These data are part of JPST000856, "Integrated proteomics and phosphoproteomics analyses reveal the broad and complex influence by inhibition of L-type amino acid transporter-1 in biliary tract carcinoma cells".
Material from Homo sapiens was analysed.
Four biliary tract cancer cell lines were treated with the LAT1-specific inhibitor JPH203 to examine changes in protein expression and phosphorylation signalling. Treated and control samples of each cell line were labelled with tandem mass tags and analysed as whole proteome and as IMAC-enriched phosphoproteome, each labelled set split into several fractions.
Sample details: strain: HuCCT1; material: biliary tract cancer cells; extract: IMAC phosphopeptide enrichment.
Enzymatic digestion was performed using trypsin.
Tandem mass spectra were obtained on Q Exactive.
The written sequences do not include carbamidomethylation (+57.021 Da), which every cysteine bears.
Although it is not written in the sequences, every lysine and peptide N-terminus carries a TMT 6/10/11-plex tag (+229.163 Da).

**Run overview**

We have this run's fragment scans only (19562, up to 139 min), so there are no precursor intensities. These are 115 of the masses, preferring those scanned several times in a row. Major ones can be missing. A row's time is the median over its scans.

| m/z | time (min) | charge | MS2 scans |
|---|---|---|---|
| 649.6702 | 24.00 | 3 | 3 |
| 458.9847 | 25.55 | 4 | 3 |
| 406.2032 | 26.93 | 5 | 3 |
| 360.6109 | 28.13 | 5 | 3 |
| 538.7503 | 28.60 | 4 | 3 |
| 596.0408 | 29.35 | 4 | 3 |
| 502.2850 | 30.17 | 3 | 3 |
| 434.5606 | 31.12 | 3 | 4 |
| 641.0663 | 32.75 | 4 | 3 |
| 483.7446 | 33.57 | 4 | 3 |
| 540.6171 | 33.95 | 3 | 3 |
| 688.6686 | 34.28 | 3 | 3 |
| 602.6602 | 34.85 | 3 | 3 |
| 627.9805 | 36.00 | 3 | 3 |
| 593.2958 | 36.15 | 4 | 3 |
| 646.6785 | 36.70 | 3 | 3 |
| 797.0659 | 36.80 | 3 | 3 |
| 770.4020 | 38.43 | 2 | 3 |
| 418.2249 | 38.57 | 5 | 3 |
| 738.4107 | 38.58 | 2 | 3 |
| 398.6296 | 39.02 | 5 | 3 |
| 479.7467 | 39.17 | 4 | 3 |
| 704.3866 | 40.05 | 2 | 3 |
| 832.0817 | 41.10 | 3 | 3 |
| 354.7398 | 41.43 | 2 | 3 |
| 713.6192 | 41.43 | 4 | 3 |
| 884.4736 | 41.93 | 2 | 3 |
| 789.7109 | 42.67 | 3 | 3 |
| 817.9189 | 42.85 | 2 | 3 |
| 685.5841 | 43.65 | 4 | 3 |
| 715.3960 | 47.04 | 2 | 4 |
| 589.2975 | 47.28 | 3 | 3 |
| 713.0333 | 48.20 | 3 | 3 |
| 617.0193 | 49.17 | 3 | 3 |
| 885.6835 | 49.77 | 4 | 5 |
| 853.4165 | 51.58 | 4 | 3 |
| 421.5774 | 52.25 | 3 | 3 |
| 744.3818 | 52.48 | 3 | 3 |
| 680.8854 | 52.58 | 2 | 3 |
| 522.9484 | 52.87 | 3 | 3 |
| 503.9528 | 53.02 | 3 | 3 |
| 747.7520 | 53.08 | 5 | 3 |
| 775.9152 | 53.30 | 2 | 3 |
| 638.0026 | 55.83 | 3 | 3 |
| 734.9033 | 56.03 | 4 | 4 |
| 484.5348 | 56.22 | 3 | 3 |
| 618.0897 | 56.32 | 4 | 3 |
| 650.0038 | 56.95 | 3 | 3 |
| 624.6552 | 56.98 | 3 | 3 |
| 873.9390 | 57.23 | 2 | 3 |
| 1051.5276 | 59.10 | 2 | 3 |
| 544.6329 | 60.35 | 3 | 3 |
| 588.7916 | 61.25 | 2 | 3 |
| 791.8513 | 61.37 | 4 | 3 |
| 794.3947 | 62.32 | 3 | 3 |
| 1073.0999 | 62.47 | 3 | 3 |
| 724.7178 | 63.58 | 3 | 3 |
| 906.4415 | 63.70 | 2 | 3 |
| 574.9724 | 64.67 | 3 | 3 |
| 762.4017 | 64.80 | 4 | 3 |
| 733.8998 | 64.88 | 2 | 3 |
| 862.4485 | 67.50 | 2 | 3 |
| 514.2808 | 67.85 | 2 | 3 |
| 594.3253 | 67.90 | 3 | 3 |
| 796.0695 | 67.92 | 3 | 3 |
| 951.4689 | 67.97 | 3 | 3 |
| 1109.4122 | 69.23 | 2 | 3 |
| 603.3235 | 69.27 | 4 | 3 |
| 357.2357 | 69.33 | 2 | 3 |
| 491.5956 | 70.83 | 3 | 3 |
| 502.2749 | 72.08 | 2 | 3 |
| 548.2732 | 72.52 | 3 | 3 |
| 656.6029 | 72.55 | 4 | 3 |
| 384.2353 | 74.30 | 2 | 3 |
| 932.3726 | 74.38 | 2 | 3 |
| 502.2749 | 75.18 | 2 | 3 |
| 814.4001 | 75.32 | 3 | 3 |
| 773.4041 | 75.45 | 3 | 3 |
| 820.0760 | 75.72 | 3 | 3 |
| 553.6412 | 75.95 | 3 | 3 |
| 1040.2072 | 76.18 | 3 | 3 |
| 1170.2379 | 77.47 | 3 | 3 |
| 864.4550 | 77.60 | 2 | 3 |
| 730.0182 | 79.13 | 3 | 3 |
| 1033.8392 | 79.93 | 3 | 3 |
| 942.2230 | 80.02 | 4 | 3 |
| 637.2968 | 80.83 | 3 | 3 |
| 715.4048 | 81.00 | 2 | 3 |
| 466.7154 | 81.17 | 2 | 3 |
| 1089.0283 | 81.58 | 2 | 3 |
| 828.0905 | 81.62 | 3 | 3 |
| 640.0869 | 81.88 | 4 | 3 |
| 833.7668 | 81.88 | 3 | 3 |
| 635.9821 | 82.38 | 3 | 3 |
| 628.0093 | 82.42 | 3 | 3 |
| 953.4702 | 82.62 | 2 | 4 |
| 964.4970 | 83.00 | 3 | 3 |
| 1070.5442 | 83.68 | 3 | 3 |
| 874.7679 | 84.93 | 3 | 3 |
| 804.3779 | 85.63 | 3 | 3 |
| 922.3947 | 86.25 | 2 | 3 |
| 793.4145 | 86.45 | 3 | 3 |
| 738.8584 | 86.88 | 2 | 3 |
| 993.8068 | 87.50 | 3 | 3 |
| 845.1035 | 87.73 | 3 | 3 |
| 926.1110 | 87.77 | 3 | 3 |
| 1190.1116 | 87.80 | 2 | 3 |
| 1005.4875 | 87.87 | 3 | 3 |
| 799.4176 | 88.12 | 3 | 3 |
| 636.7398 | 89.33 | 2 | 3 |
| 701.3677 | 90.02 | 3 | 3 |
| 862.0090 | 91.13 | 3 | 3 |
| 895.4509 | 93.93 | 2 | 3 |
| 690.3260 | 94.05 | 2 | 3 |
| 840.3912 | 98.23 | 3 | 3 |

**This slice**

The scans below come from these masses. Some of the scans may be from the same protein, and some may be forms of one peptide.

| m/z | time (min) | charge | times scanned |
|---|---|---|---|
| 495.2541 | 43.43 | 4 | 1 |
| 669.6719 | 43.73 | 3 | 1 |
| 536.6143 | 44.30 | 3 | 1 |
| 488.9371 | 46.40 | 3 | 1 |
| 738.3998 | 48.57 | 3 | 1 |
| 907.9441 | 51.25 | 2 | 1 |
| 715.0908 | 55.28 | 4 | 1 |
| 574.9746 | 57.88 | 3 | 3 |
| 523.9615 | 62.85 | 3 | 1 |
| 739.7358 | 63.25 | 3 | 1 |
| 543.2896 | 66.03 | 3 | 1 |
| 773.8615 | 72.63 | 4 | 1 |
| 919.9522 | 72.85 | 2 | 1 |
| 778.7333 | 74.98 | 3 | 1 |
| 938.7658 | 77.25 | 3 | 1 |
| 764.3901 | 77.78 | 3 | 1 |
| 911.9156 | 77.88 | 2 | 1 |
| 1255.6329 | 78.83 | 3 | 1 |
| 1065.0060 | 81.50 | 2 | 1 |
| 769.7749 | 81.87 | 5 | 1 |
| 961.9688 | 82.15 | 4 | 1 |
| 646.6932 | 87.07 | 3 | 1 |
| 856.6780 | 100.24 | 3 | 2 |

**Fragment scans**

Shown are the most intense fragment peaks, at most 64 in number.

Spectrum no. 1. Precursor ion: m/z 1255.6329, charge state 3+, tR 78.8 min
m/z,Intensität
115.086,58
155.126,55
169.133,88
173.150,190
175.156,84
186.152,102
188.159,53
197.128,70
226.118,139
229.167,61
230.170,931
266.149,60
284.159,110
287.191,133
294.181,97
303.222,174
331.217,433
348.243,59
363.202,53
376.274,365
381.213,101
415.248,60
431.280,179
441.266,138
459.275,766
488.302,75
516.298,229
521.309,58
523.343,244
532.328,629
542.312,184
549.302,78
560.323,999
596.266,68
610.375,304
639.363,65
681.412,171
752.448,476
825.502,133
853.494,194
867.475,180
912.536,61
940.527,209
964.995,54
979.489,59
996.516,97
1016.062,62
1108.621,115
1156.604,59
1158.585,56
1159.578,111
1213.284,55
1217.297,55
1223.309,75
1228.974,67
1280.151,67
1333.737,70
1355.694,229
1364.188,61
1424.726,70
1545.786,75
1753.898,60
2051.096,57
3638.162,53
Best candidate: TQTPPVSPAPQPTEERLPSS[Phospho]PVYEDAASFK [0.90]; else TQTPPVSPAPQPTEERLPS[Phospho]SPVYEDAASFK [0.05]
The doubt is over which residue is modified.
Source protein: Src substrate cortactin (CTTN, Q14247)
Explained peaks under the best match:
169.133: internal-PV-CO
197.128: internal-PV
226.118: internal-PQ
230.170: whole tag
266.149: internal-PAP
284.159: internal-PVS
294.181: internal-PPV
303.222: a1
331.217: b1
376.274: y1
381.213: internal-PPVS
431.280: a2
441.266: b2-H2O
459.275: b2
523.343: y2
532.328: a3
542.312: b3-H2O
549.302: internal-PPVSPA
560.323: b3
610.375: y3
639.363: b4-H2O
681.412: y4
752.448: y5
825.502: a6
853.494: b6
867.475: y6
912.536: a7
940.527: b7
964.995: b16-NH3^2
979.489: y7-NH3
996.516: y7
1108.621: b9
1156.604: b20-H3PO4^2
1159.578: y8
1280.151: y21-H3PO4^2
1333.737: b11
1355.694: y10
1364.188: y23-H3PO4^2
1424.726: y11-H3PO4

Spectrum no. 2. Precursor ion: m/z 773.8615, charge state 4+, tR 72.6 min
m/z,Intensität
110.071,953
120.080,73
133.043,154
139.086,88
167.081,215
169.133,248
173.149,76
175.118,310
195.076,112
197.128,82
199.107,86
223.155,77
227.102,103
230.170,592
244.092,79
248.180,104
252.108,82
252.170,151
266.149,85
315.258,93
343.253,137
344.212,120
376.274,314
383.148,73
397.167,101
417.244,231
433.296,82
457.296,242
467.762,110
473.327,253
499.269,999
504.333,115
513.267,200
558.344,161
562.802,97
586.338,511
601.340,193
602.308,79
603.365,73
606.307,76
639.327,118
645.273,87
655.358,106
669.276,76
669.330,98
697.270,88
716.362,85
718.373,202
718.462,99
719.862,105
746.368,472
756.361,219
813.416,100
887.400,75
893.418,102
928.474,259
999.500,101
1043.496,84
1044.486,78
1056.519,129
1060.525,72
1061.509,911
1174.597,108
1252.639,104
Best candidate: no confident match

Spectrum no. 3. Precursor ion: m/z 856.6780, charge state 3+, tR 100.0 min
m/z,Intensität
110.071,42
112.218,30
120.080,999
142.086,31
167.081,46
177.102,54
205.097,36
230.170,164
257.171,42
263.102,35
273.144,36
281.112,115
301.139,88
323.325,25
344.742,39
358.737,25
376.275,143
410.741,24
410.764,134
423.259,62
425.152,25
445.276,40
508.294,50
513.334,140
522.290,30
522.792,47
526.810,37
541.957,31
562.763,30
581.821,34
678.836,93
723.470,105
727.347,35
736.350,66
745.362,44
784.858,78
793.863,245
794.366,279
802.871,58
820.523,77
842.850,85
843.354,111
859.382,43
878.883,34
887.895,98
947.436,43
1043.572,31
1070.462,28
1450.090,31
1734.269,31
Best candidate: unassigned

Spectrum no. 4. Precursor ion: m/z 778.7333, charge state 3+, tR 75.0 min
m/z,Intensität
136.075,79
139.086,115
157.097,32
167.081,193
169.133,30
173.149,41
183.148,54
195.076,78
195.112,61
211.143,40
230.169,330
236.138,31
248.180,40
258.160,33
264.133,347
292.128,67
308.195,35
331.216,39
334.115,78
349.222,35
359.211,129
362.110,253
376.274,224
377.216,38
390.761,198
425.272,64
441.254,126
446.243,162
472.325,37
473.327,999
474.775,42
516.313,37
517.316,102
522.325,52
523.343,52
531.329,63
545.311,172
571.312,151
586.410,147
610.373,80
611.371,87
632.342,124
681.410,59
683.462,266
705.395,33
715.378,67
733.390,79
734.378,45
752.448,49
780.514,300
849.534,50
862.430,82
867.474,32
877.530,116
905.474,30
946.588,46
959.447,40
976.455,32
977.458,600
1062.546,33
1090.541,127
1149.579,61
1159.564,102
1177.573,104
Compared with scan 1, the neutral mass is about 1430.70 Da lighter. The peaks in common include that scan's y1, y2, y3, y4, y5 and y6.
Best candidate: ERLPSS[Phospho]PVYEDAASFK [0.75]; else ERLPS[Phospho]SPVYEDAASFK [0.10]
The doubt is over which residue is modified.
Source protein: Src substrate cortactin (CTTN, Q14247)
Explained peaks under the best match:
136.075: Y immonium
230.169: whole tag
258.160: b2^2
331.216: a1
359.211: b1
376.274: y1
441.254: b6-H3PO4^2
523.343: y2
610.373: y3
611.371: b3-NH3
681.410: y4
752.448: y5
867.474: y6

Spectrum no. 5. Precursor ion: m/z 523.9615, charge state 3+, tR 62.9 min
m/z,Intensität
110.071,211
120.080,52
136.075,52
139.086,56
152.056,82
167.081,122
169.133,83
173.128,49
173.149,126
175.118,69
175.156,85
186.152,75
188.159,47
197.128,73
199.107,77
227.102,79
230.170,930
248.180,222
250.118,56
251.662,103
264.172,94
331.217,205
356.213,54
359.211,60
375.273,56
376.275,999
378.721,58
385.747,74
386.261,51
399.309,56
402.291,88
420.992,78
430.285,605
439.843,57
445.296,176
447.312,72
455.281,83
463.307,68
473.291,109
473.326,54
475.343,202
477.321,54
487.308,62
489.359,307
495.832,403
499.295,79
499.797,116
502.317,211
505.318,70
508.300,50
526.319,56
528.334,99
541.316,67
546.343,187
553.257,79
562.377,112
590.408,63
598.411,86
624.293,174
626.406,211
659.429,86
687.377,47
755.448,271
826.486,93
Best candidate: TVPVEAVT[Phospho]SK with an M+1 precursor [0.50]; else TVPVEAVTS[Phospho]K with an M+1 precursor [0.50]
The doubt is over which residue is modified.
Source protein: Src substrate cortactin (CTTN, Q14247)
Explained peaks under the best match:
230.170: whole tag
331.217: b1
376.275: y1
402.291: a2
430.285: b2
445.296: y2-H2O
463.307: y2
546.343: y3-H3PO4
598.411: a4
626.406: b4
755.448: b5
826.486: b6

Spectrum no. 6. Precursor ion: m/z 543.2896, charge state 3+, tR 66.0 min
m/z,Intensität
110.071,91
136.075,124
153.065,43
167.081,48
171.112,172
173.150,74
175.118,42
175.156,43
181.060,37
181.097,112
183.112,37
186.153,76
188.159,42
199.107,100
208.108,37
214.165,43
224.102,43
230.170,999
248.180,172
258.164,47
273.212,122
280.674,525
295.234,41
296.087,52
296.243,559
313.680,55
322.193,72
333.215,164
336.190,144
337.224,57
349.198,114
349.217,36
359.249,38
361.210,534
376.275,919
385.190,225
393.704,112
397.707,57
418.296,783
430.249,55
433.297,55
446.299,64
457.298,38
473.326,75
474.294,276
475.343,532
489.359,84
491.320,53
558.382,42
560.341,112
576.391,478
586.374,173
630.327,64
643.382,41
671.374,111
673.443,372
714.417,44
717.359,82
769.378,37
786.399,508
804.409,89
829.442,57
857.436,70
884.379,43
Best candidate: MLS[Phospho]QDAPTVK [0.99]
Source protein: Nibrin (NBN, O60934)
Explained peaks:
230.170: whole tag
333.215: a1
337.224: y4^2
359.249: y1-NH3
361.210: b1
376.275: y1
446.299: a2
474.294: b2
475.343: y2
558.382: y3-H2O
576.391: y3
671.374: b4-H3PO4
673.443: y4
786.399: b5-H3PO4
857.436: b6-H3PO4
884.379: b5

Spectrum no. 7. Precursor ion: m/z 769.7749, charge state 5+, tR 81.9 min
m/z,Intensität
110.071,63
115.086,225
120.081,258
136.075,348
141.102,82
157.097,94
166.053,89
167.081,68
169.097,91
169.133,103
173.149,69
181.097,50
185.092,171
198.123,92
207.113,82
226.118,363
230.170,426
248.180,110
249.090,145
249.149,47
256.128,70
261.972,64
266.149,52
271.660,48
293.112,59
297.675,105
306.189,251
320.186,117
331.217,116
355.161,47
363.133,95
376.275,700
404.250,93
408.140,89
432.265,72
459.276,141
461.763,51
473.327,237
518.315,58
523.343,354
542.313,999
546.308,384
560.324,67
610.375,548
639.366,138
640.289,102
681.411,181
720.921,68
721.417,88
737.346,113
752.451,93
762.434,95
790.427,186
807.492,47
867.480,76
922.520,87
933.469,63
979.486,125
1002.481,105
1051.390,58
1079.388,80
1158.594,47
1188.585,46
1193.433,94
Compared with scan 1, the neutral mass is about 79.96 Da heavier. Shared peaks include scan 1's b1, b2, y1, y2, y3, y4, y5 and y6. Shifted by that mass: scan 1's b3 to 640.289, b6 to 933.469, b9 to 1188.585.
Best candidate: TQT[Phospho]PPVSPAPQPTEERLPSS[Phospho]PVYEDAASFK [0.50]; else TQT[Phospho]PPVSPAPQPTEERLPSSPVY[Phospho]EDAASFK [0.15]; else TQT[Phospho]PPVSPAPQPTEERLPS[Phospho]SPVYEDAASFK [0.10]; else TQT[Phospho]PPVSPAPQPT[Phospho]EERLPSSPVYEDAASFK [0.10]
The doubt is over which residue is modified.
Source protein: Src substrate cortactin (CTTN, Q14247)
Explained peaks under the best match:
120.081: F immonium
136.075: Y immonium
141.102: internal-PA-CO
157.097: internal-SP-CO
167.081: internal-SP-H2O
169.097: internal-PA
185.092: internal-SP
198.123: internal-PQ-CO
226.118: internal-PQ
230.170: whole tag
256.128: internal-SPA
266.149: internal-PAP
293.112: internal-YE
331.217: b1
376.275: y1
408.140: internal-YED
459.276: b2
523.343: y2
542.313: b3-H3PO4
610.375: y3
639.366: b4-H3PO4
640.289: b3
681.411: y4
737.346: b4
752.451: y5
867.480: y6
922.520: b7-H3PO4
933.469: b6
979.486: y7-NH3
1002.481: b7-H2O
1188.585: b9

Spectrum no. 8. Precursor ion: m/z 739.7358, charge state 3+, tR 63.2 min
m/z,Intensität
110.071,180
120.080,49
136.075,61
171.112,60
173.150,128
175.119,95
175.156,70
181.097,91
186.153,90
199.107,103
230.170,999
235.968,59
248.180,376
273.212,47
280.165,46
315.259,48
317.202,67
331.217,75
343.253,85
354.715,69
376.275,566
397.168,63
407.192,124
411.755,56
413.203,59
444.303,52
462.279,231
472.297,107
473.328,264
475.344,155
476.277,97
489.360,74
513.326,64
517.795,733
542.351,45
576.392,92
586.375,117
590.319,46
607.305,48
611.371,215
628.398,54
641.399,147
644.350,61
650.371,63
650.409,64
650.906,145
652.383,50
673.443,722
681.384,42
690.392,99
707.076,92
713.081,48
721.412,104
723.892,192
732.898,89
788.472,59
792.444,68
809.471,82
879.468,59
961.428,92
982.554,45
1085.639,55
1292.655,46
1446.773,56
Best candidate: LERPPET[Phospho]PTVDPTVK [0.99]
Source protein: Chromodomain-helicase-DNA-binding protein 4 (CHD4, Q14839)
Explained peaks:
171.112: internal-PT-CO
181.097: internal-PT-H2O
199.107: internal-PT
230.170: whole tag
315.259: a1
343.253: b1
354.715: b4-NH3^2
376.275: y1
411.755: b5^2
413.203: internal-PTVD
444.303: a2
472.297: b2
475.344: y2
476.277: b6^2
517.795: b7-H3PO4^2
576.392: y3
611.371: b3-NH3
628.398: b3
673.443: y4
707.076: precursor-H3PO4^3
723.892: b11-H3PO4^2
788.472: y5
1085.639: y8
1446.773: b11-H3PO4

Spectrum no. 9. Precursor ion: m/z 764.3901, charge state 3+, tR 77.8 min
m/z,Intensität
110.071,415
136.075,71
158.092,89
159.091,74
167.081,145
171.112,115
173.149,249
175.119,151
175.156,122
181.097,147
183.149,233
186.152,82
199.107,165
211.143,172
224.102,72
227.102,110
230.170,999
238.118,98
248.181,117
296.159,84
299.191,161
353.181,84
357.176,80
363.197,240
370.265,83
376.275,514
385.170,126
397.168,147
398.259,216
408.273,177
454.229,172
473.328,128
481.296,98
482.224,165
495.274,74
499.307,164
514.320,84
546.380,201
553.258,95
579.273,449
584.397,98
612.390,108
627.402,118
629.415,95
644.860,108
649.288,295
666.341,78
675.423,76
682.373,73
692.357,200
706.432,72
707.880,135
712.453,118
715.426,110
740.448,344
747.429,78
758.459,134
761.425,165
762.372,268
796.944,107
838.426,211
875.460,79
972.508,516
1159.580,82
Best candidate: S[Phospho]VTIQPPTGEPLLGNDSTR [0.99]
Source protein: Vang-like protein 1 (VANGL1, Q8TAA9)
Explained peaks:
158.092: y1-NH3
175.119: y1
230.170: whole tag
296.159: internal-PPT
353.181: internal-PPTG
363.197: y3
385.170: internal-PTGE
397.168: b1
398.259: b2-H3PO4
482.224: internal-PPTGE
499.307: b3-H3PO4
579.273: b3-H2O
612.390: b4-H3PO4
649.288: y6
692.357: b4-H2O
740.448: b5-H3PO4
762.372: y7
838.426: b5
875.460: y8
972.508: y9

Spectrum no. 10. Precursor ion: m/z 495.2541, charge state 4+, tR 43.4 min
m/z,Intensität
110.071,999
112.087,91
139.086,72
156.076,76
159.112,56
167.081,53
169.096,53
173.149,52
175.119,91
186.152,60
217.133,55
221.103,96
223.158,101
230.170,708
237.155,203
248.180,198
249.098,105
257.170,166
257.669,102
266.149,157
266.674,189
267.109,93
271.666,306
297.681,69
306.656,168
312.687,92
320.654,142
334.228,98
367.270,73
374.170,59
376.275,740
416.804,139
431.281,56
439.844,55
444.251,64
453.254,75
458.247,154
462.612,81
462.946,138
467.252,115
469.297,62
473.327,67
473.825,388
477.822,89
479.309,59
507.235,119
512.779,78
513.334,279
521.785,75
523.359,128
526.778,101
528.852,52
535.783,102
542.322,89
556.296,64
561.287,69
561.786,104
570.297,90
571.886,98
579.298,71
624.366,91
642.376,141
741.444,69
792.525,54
Best candidate: SRS[Phospho]PFEHSVEHK [0.98]
Source protein: Chromodomain-helicase-DNA-binding protein 1 (CHD1, O14646)
Explained peaks:
110.071: H immonium
112.087: R-NH3 immonium
230.170: whole tag
237.155: b2^2
249.098: internal-EH-H2O
257.170: y2^2
267.109: internal-EH
271.666: b3-H3PO4^2
312.687: y3-H2O^2
320.654: b3^2
374.170: internal-PFE
376.275: y1
458.247: b6-H3PO4^2
507.235: b6^2
513.334: y2
526.778: b7-H3PO4^2
542.322: b3-H3PO4
570.297: b8-H3PO4^2
624.366: y3-H2O
642.376: y3
741.444: y4

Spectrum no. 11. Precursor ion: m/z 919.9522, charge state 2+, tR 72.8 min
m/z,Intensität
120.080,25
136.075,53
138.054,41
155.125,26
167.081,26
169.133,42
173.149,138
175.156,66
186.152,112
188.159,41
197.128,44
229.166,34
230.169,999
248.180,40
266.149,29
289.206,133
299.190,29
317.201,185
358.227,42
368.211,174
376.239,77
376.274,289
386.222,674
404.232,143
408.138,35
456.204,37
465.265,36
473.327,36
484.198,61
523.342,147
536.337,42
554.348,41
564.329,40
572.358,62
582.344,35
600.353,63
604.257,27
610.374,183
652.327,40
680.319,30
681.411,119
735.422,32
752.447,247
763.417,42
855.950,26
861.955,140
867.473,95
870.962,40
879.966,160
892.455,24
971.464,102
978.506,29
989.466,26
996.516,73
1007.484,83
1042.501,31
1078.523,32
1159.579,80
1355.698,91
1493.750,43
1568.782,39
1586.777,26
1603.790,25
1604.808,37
Compared with scan 1, this peptide measures about 1925.99 Da lighter. The peaks in common include that scan's y2, y3, y4, y5, y6, y7, y8 and y10.
Best candidate: SS[Phospho]PVYEDAASFK [0.98]
Source protein: Src substrate cortactin (CTTN, Q14247)
Explained peaks:
120.080: F immonium
136.075: Y immonium
169.133: internal-PV-CO
197.128: internal-PV
230.169: whole tag
289.206: a1
317.201: b1
376.274: y1
386.222: b2-H3PO4
408.138: internal-YED
456.204: a2
484.198: b2
523.342: y2
582.344: b4-H3PO4
604.257: internal-PVYED
610.374: y3
652.327: a4
680.319: b4
681.411: y4
735.422: y5-NH3
752.447: y5
867.473: y6
870.962: precursor-H3PO4^2
978.506: y7-H2O
989.466: b7-H3PO4
996.516: y7
1159.579: y8
1355.698: y10

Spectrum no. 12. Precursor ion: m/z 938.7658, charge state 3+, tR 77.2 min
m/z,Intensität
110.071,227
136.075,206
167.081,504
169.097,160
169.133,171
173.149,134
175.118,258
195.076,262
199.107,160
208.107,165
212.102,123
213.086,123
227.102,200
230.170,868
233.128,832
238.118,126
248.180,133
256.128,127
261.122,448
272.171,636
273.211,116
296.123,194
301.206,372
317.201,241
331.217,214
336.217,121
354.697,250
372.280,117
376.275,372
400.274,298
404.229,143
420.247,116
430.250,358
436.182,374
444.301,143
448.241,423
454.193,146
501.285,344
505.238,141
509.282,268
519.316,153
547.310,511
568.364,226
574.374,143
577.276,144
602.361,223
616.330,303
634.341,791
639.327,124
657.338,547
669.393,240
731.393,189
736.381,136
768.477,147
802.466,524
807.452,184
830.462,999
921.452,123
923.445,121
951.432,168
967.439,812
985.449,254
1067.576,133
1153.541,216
Best candidate: SMVSPVPS[Phospho]PTGTISVPNSCPAS[Phospho]PR [0.75]
Source protein: Forkhead box protein K1 (FOXK1, P85037), if the peptide is right
Explained peaks:
175.118: y1
230.170: whole tag
238.118: internal-PTG-H2O
256.128: internal-PTG
272.171: y2
317.201: b1
420.247: a2
448.241: b2
509.282: y5-H3PO4
519.316: a3
547.310: b3
577.276: y11-H3PO4^2
616.330: b4-H2O
634.341: b4
731.393: b5
802.466: a6
830.462: b6
967.439: y9-H3PO4
1153.541: y11-H3PO4

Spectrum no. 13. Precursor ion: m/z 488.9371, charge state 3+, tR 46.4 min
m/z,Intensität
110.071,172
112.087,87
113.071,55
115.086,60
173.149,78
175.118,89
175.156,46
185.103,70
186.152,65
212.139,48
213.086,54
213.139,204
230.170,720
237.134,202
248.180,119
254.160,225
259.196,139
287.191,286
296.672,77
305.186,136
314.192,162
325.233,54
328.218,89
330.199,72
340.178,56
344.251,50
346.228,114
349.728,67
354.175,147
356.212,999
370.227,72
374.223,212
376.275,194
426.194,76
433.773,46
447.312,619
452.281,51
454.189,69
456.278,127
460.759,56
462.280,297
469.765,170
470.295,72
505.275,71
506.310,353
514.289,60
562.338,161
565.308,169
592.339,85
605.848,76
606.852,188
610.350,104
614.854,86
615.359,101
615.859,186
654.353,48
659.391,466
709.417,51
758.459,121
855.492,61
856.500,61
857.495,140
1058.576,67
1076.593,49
Best candidate: GS[Phospho]PRVPDAK [0.99]
Source protein: Chromodomain-helicase-DNA-binding protein 4 (CHD4, Q14839)
Explained peaks:
112.087: R-NH3 immonium
213.086: internal-PD
230.170: whole tag
254.160: internal-PR
259.196: a1
287.191: b1
305.186: b4-H3PO4^2
330.199: y4^2
354.175: b4^2
356.212: b2-H3PO4
376.275: y1
426.194: a2
447.312: y2
454.189: b2
456.278: precursor-H3PO4^3
460.759: b7-H3PO4^2
506.310: y7^2
562.338: y3
565.308: internal-PRVPD
659.391: y4
758.459: y5

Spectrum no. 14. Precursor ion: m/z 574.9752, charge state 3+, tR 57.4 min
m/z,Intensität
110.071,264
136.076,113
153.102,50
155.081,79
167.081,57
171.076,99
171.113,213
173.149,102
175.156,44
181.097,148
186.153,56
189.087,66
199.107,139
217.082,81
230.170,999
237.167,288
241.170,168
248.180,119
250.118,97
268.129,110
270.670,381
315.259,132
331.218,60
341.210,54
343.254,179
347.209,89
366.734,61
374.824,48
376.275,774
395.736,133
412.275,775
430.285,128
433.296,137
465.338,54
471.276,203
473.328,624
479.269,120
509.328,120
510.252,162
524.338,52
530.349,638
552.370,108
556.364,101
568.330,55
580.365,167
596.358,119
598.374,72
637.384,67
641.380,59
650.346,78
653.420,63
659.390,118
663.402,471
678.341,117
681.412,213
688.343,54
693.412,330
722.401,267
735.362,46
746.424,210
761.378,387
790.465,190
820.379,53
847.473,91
Best candidate: LS[Phospho]PATPTSEGPK [0.99]
Source protein: Zinc finger protein 687 (ZNF687, Q8N1G0)
Explained peaks:
155.081: internal-GP
171.076: internal-TS-H2O
171.113: internal-TP-CO
181.097: internal-TP-H2O
189.087: internal-TS
199.107: internal-TP
217.082: internal-SE
230.170: whole tag
237.167: y2^2
315.259: a1
343.254: b1
376.275: y1
412.275: b2-H3PO4
473.328: y2
509.328: b3-H3PO4
510.252: b2
530.349: y3
580.365: b4-H3PO4
641.380: y4-H2O
650.346: a4
659.390: y4
678.341: b4
681.412: b5-H3PO4
746.424: y5
761.378: b5-H2O
847.473: y6

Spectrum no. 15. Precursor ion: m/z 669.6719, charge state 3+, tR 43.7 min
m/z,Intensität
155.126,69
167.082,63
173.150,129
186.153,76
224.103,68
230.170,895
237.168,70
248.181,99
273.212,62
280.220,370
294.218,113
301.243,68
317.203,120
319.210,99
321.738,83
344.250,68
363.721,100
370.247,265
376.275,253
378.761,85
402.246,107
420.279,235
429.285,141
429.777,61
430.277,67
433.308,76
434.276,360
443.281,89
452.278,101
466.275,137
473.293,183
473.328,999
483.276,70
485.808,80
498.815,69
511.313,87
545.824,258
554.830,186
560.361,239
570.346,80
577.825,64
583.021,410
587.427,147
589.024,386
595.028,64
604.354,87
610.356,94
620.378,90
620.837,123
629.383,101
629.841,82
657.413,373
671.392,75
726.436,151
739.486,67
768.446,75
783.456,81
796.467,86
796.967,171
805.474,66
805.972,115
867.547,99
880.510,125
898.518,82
Best candidate: KM[Oxidation]S[Phospho]QPGS[Phospho]PSPK [0.95]
Source protein: Chromodomain-helicase-DNA-binding protein 4 (CHD4, Q14839)
Explained peaks:
230.170: whole tag
237.168: y2^2
294.218: b1^2
363.721: y5-H3PO4^2
376.275: y1
402.246: b3-H3PO4^2
466.275: b4-H3PO4^2
473.328: y2
560.361: y3
587.427: b1
657.413: y4
726.436: y5-H3PO4
783.456: y6-H3PO4
880.510: y7-H3PO4

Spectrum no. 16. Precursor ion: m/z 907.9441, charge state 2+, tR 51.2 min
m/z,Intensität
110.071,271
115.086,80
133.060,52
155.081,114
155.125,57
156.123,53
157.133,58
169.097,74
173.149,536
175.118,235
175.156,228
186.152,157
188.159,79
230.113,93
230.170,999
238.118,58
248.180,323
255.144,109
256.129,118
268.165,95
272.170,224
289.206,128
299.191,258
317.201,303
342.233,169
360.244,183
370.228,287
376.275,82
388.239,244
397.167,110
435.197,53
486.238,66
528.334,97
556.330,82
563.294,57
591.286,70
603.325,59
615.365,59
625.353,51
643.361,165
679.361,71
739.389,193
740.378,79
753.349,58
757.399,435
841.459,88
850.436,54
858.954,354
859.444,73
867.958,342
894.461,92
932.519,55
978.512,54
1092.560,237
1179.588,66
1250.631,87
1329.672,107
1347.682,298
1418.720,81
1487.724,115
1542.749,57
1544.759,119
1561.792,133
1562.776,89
Best candidate: S[Phospho]APASPTHPGLMSPR [0.95]
Source protein: Forkhead box protein K1 (FOXK1, P85037)
Explained peaks:
110.071: H immonium
175.118: y1
230.170: whole tag
238.118: internal-PAS-H2O
255.144: y2-NH3
256.129: internal-PAS
268.165: internal-PGL
272.170: y2
370.228: b2-H3PO4
397.167: b1
486.238: internal-PGLMS
591.286: internal-PASPTH
603.325: y5
625.353: b5-H3PO4
739.389: y7-H2O
740.378: y7-NH3
757.399: y7
858.954: precursor-H3PO4^2
894.461: y8
1092.560: y10
1179.588: y11
1250.631: y12
1329.672: y13-H2O
1347.682: y13
1418.720: y14

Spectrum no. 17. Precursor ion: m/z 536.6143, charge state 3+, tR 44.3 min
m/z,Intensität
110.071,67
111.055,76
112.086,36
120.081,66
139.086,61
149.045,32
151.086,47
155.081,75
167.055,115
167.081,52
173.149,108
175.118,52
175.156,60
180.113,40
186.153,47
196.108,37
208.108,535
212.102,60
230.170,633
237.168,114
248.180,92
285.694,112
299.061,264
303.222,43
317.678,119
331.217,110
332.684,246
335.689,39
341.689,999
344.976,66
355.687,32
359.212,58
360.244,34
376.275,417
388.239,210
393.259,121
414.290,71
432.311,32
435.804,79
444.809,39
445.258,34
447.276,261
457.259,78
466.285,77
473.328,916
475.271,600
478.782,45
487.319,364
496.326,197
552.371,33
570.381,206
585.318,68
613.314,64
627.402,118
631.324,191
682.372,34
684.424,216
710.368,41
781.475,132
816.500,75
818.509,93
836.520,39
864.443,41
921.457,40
Best candidate: no confident match

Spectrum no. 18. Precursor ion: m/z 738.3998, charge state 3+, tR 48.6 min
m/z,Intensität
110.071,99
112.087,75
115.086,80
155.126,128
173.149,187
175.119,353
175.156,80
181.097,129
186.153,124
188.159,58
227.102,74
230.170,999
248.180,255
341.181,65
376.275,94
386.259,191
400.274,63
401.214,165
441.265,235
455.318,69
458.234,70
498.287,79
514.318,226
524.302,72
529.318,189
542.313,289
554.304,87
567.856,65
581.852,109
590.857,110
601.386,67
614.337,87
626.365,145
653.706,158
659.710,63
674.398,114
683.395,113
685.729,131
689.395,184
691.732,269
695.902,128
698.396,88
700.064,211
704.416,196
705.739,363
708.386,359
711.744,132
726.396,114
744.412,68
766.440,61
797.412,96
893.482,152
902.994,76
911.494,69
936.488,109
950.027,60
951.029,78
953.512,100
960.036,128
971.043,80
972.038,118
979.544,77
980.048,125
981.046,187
Best candidate: PNTPS[Phospho]PKPLEGRPER [0.98]
Source protein: Chromodomain-helicase-DNA-binding protein 4 (CHD4, Q14839)
Explained peaks:
112.087: R-NH3 immonium
175.119: y1
230.170: whole tag
401.214: y3
441.265: b2
514.318: a3
524.302: b3-H2O
542.313: b3
581.852: b7-H3PO4^2
614.337: y5
695.902: y10-NH3^2
704.416: y10^2
705.739: precursor-H3PO4^3
708.386: b5-H3PO4
936.488: y8-NH3
953.512: y8
971.043: b14-H3PO4^2

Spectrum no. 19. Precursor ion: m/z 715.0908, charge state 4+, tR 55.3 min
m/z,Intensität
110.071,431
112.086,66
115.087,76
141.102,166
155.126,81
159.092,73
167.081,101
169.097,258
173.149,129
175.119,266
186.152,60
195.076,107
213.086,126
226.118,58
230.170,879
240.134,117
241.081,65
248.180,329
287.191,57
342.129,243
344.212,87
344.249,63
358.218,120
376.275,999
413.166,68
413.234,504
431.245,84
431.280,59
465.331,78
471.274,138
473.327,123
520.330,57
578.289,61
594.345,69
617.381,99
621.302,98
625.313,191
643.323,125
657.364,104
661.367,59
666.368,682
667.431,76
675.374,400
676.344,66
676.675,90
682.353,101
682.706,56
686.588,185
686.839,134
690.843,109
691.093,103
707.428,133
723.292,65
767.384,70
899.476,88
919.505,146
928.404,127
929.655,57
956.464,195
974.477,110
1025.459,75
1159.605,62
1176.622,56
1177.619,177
Best candidate: RTLDS[Phospho]DEERPRPAPPDWSHMR [0.75]; else RT[Phospho]LDSDEERPRPAPPDWSHMR [0.15]
The doubt is over which residue is modified.
Source protein: HIRA-interacting protein 3 (HIRIP3, Q9BW71)
Explained peaks under the best match:
110.071: H immonium
112.086: R-NH3 immonium
159.092: W immonium
175.119: y1
230.170: whole tag
358.218: b4^2
899.476: b6-H3PO4
928.404: y7
956.464: b14-H2O^2
1025.459: y8

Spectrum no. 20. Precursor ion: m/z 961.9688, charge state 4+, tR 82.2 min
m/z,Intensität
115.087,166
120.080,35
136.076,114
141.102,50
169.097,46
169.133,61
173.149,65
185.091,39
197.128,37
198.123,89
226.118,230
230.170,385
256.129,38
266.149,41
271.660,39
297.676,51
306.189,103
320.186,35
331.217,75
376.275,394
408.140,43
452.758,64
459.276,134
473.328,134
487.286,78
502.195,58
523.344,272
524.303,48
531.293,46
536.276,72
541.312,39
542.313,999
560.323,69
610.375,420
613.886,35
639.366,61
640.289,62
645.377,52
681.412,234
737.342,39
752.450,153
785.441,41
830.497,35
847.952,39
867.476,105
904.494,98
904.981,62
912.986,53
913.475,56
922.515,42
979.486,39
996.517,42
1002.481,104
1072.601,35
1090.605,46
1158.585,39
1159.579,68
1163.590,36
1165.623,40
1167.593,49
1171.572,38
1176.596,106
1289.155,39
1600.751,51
Compared with scan 1, this peptide measures about 79.97 Da heavier. Recurring here: that scan's y1, y2, y3, y4, y5, y6, y7 and y8. Shifted by that mass: that scan's b3 to 640.289.
Best candidate: TQT[Phospho]PPVSPAPQPTEERLPSS[Phospho]PVYEDAASFK [0.70]; else TQT[Phospho]PPVSPAPQPTEERLPS[Phospho]SPVYEDAASFK [0.15]; else TQT[Phospho]PPVSPAPQPT[Phospho]EERLPSSPVYEDAASFK [0.10]
The doubt is over which residue is modified.
Source protein: Src substrate cortactin (CTTN, Q14247)
Explained peaks under the best match:
120.080: F immonium
136.076: Y immonium
141.102: internal-PA-CO
169.097: internal-PA
169.133: internal-PV-CO
185.091: internal-SP
197.128: internal-PV
198.123: internal-PQ-CO
226.118: internal-PQ
230.170: whole tag
256.129: internal-SPA
266.149: internal-PAP
331.217: b1
376.275: y1
408.140: internal-YED
459.276: b2
523.344: y2
542.313: b3-H3PO4
610.375: y3
639.366: b4-H3PO4
640.289: b3
681.412: y4
737.342: b4
752.450: y5
867.476: y6
922.515: b7-H3PO4
979.486: y7-NH3
996.517: y7
1002.481: b7-H2O
1090.605: b9-H3PO4
1159.579: y8
1167.593: y19-H3PO4^2

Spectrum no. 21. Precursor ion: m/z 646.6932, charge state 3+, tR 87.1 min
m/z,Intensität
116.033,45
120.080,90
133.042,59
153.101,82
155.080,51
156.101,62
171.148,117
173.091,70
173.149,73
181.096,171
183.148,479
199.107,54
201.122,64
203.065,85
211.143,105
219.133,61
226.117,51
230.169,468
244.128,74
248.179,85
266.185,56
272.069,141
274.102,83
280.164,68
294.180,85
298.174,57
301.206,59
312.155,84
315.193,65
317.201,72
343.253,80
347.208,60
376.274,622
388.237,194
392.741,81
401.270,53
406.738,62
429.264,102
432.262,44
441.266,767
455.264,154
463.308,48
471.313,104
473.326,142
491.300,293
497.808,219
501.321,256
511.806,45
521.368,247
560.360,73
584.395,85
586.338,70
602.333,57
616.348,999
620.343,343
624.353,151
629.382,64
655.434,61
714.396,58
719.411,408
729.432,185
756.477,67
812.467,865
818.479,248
Best candidate: SAIDLT[Phospho]PIVVEDK [0.99]
Source protein: Chromodomain-helicase-DNA-binding protein 4 (CHD4, Q14839)
Explained peaks:
183.148: internal-PI-CO
211.143: internal-PI
230.169: whole tag
317.201: b1
376.274: y1
388.237: b2
441.266: internal-IVVE
473.326: a3
491.300: y2
501.321: b3
602.333: y3-H2O
616.348: b4
620.343: y3
719.411: y4
729.432: b5
812.467: b6-H3PO4
818.479: y5

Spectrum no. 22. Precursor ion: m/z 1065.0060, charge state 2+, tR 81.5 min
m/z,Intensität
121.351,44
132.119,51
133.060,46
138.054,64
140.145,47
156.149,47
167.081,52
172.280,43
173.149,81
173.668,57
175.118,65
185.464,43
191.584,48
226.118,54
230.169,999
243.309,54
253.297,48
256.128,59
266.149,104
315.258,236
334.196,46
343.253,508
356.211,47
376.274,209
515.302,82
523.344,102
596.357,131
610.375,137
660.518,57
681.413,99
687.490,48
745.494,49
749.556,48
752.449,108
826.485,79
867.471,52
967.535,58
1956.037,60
Compared with scan 11, this peptide measures about 290.11 Da heavier. Recurring here: scan 11's y1, y2, y3, y4, y5 and y6.
Best candidate: LPSS[Phospho]PVY[Phospho]EDAASFK [0.80]; else LPS[Phospho]SPVY[Phospho]EDAASFK [0.15]
The doubt is over which residue is modified.
Source protein: Src substrate cortactin (CTTN, Q14247)
Explained peaks under the best match:
230.169: whole tag
315.258: a1
343.253: b1
376.274: y1
523.344: y2
596.357: b4-H3PO4
610.375: y3
681.413: y4
752.449: y5
867.471: y6

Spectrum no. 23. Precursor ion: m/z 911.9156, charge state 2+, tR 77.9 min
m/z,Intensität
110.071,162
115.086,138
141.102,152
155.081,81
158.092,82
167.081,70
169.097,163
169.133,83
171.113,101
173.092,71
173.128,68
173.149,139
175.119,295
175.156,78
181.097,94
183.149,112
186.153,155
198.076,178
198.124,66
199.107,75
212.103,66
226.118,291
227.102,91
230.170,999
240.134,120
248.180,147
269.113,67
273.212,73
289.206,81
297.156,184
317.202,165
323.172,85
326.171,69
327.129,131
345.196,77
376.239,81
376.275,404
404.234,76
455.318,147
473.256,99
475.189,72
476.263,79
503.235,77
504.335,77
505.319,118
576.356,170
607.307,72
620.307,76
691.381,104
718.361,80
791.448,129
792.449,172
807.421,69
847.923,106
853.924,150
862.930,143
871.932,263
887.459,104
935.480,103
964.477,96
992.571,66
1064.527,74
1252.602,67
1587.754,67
Best candidate: SSS[Phospho]STEQSLMMGLR [0.95]
Source protein: Zinc finger protein 687 (ZNF687, Q8N1G0)
Explained peaks:
158.092: y1-NH3
175.119: y1
230.170: whole tag
289.206: a1
317.202: b1
376.239: a2
404.234: b2
473.256: b3-H3PO4
476.263: y4
607.307: y5
807.421: y7
862.930: precursor-H3PO4^2
935.480: y8
1064.527: y9
1252.602: y11

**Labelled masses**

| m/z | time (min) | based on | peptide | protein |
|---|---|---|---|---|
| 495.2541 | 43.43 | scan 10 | SRS[Phospho]PFEHSVEHK | CHD1 |
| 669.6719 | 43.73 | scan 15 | KM[Oxidation]S[Phospho]QPGS[Phospho]PSPK | CHD4 |
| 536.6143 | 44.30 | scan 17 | unlabelled | - |
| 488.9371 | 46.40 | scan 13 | GS[Phospho]PRVPDAK | CHD4 |
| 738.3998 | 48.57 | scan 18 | PNTPS[Phospho]PKPLEGRPER | CHD4 |
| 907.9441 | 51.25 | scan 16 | S[Phospho]APASPTHPGLMSPR | FOXK1 |
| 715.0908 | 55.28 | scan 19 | RTLDS[Phospho]DEERPRPAPPDWSHMR (site uncertain) | HIRIP3 |
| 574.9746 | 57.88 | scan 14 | LS[Phospho]PATPTSEGPK | ZNF687 |
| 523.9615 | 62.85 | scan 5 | TVPVEAVT[Phospho]SK with an M+1 precursor (site uncertain) | CTTN |
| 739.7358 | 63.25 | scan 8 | LERPPET[Phospho]PTVDPTVK | CHD4 |
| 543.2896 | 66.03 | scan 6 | MLS[Phospho]QDAPTVK | NBN |
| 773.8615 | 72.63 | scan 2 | unlabelled | - |
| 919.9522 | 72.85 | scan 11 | SS[Phospho]PVYEDAASFK | CTTN |
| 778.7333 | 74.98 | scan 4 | ERLPSS[Phospho]PVYEDAASFK (site uncertain) | CTTN |
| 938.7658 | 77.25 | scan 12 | SMVSPVPS[Phospho]PTGTISVPNSCPAS[Phospho]PR (uncertain) | FOXK1, if the peptide is right |
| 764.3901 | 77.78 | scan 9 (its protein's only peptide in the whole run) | S[Phospho]VTIQPPTGEPLLGNDSTR | VANGL1 (rests on one peptide) |
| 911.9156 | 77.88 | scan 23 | SSS[Phospho]STEQSLMMGLR | ZNF687 |
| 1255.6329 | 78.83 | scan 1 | TQTPPVSPAPQPTEERLPSS[Phospho]PVYEDAASFK (site uncertain) | CTTN |
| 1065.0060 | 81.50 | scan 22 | LPSS[Phospho]PVY[Phospho]EDAASFK (site uncertain) | CTTN |
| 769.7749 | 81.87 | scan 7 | TQT[Phospho]PPVSPAPQPTEERLPSS[Phospho]PVYEDAASFK (site uncertain) | CTTN |
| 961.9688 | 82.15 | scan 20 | TQT[Phospho]PPVSPAPQPTEERLPSS[Phospho]PVYEDAASFK (site uncertain) | CTTN |
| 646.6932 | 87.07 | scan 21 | SAIDLT[Phospho]PIVVEDK | CHD4 |
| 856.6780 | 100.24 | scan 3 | unlabelled | - |

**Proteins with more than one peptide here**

- Scans 1, 4, 5, 7, 11, 20 and 22: 5 peptides of Src substrate cortactin (CTTN, Q14247). These scans cover residues 337-346 and 399-428 of its 550 residues.
- Scans 8, 13, 15, 18 and 21: 5 peptides of Chromodomain-helicase-DNA-binding protein 4 (CHD4, Q14839). These scans cover residues 276-284, 527-541, 697-711, 1529-1539 and 1648-1660 of its 1912 residues.
- Scans 14 and 23: 2 peptides of Zinc finger protein 687 (ZNF687, Q8N1G0). These scans cover residues 373-384 and 1116-1129 of its 1237 residues.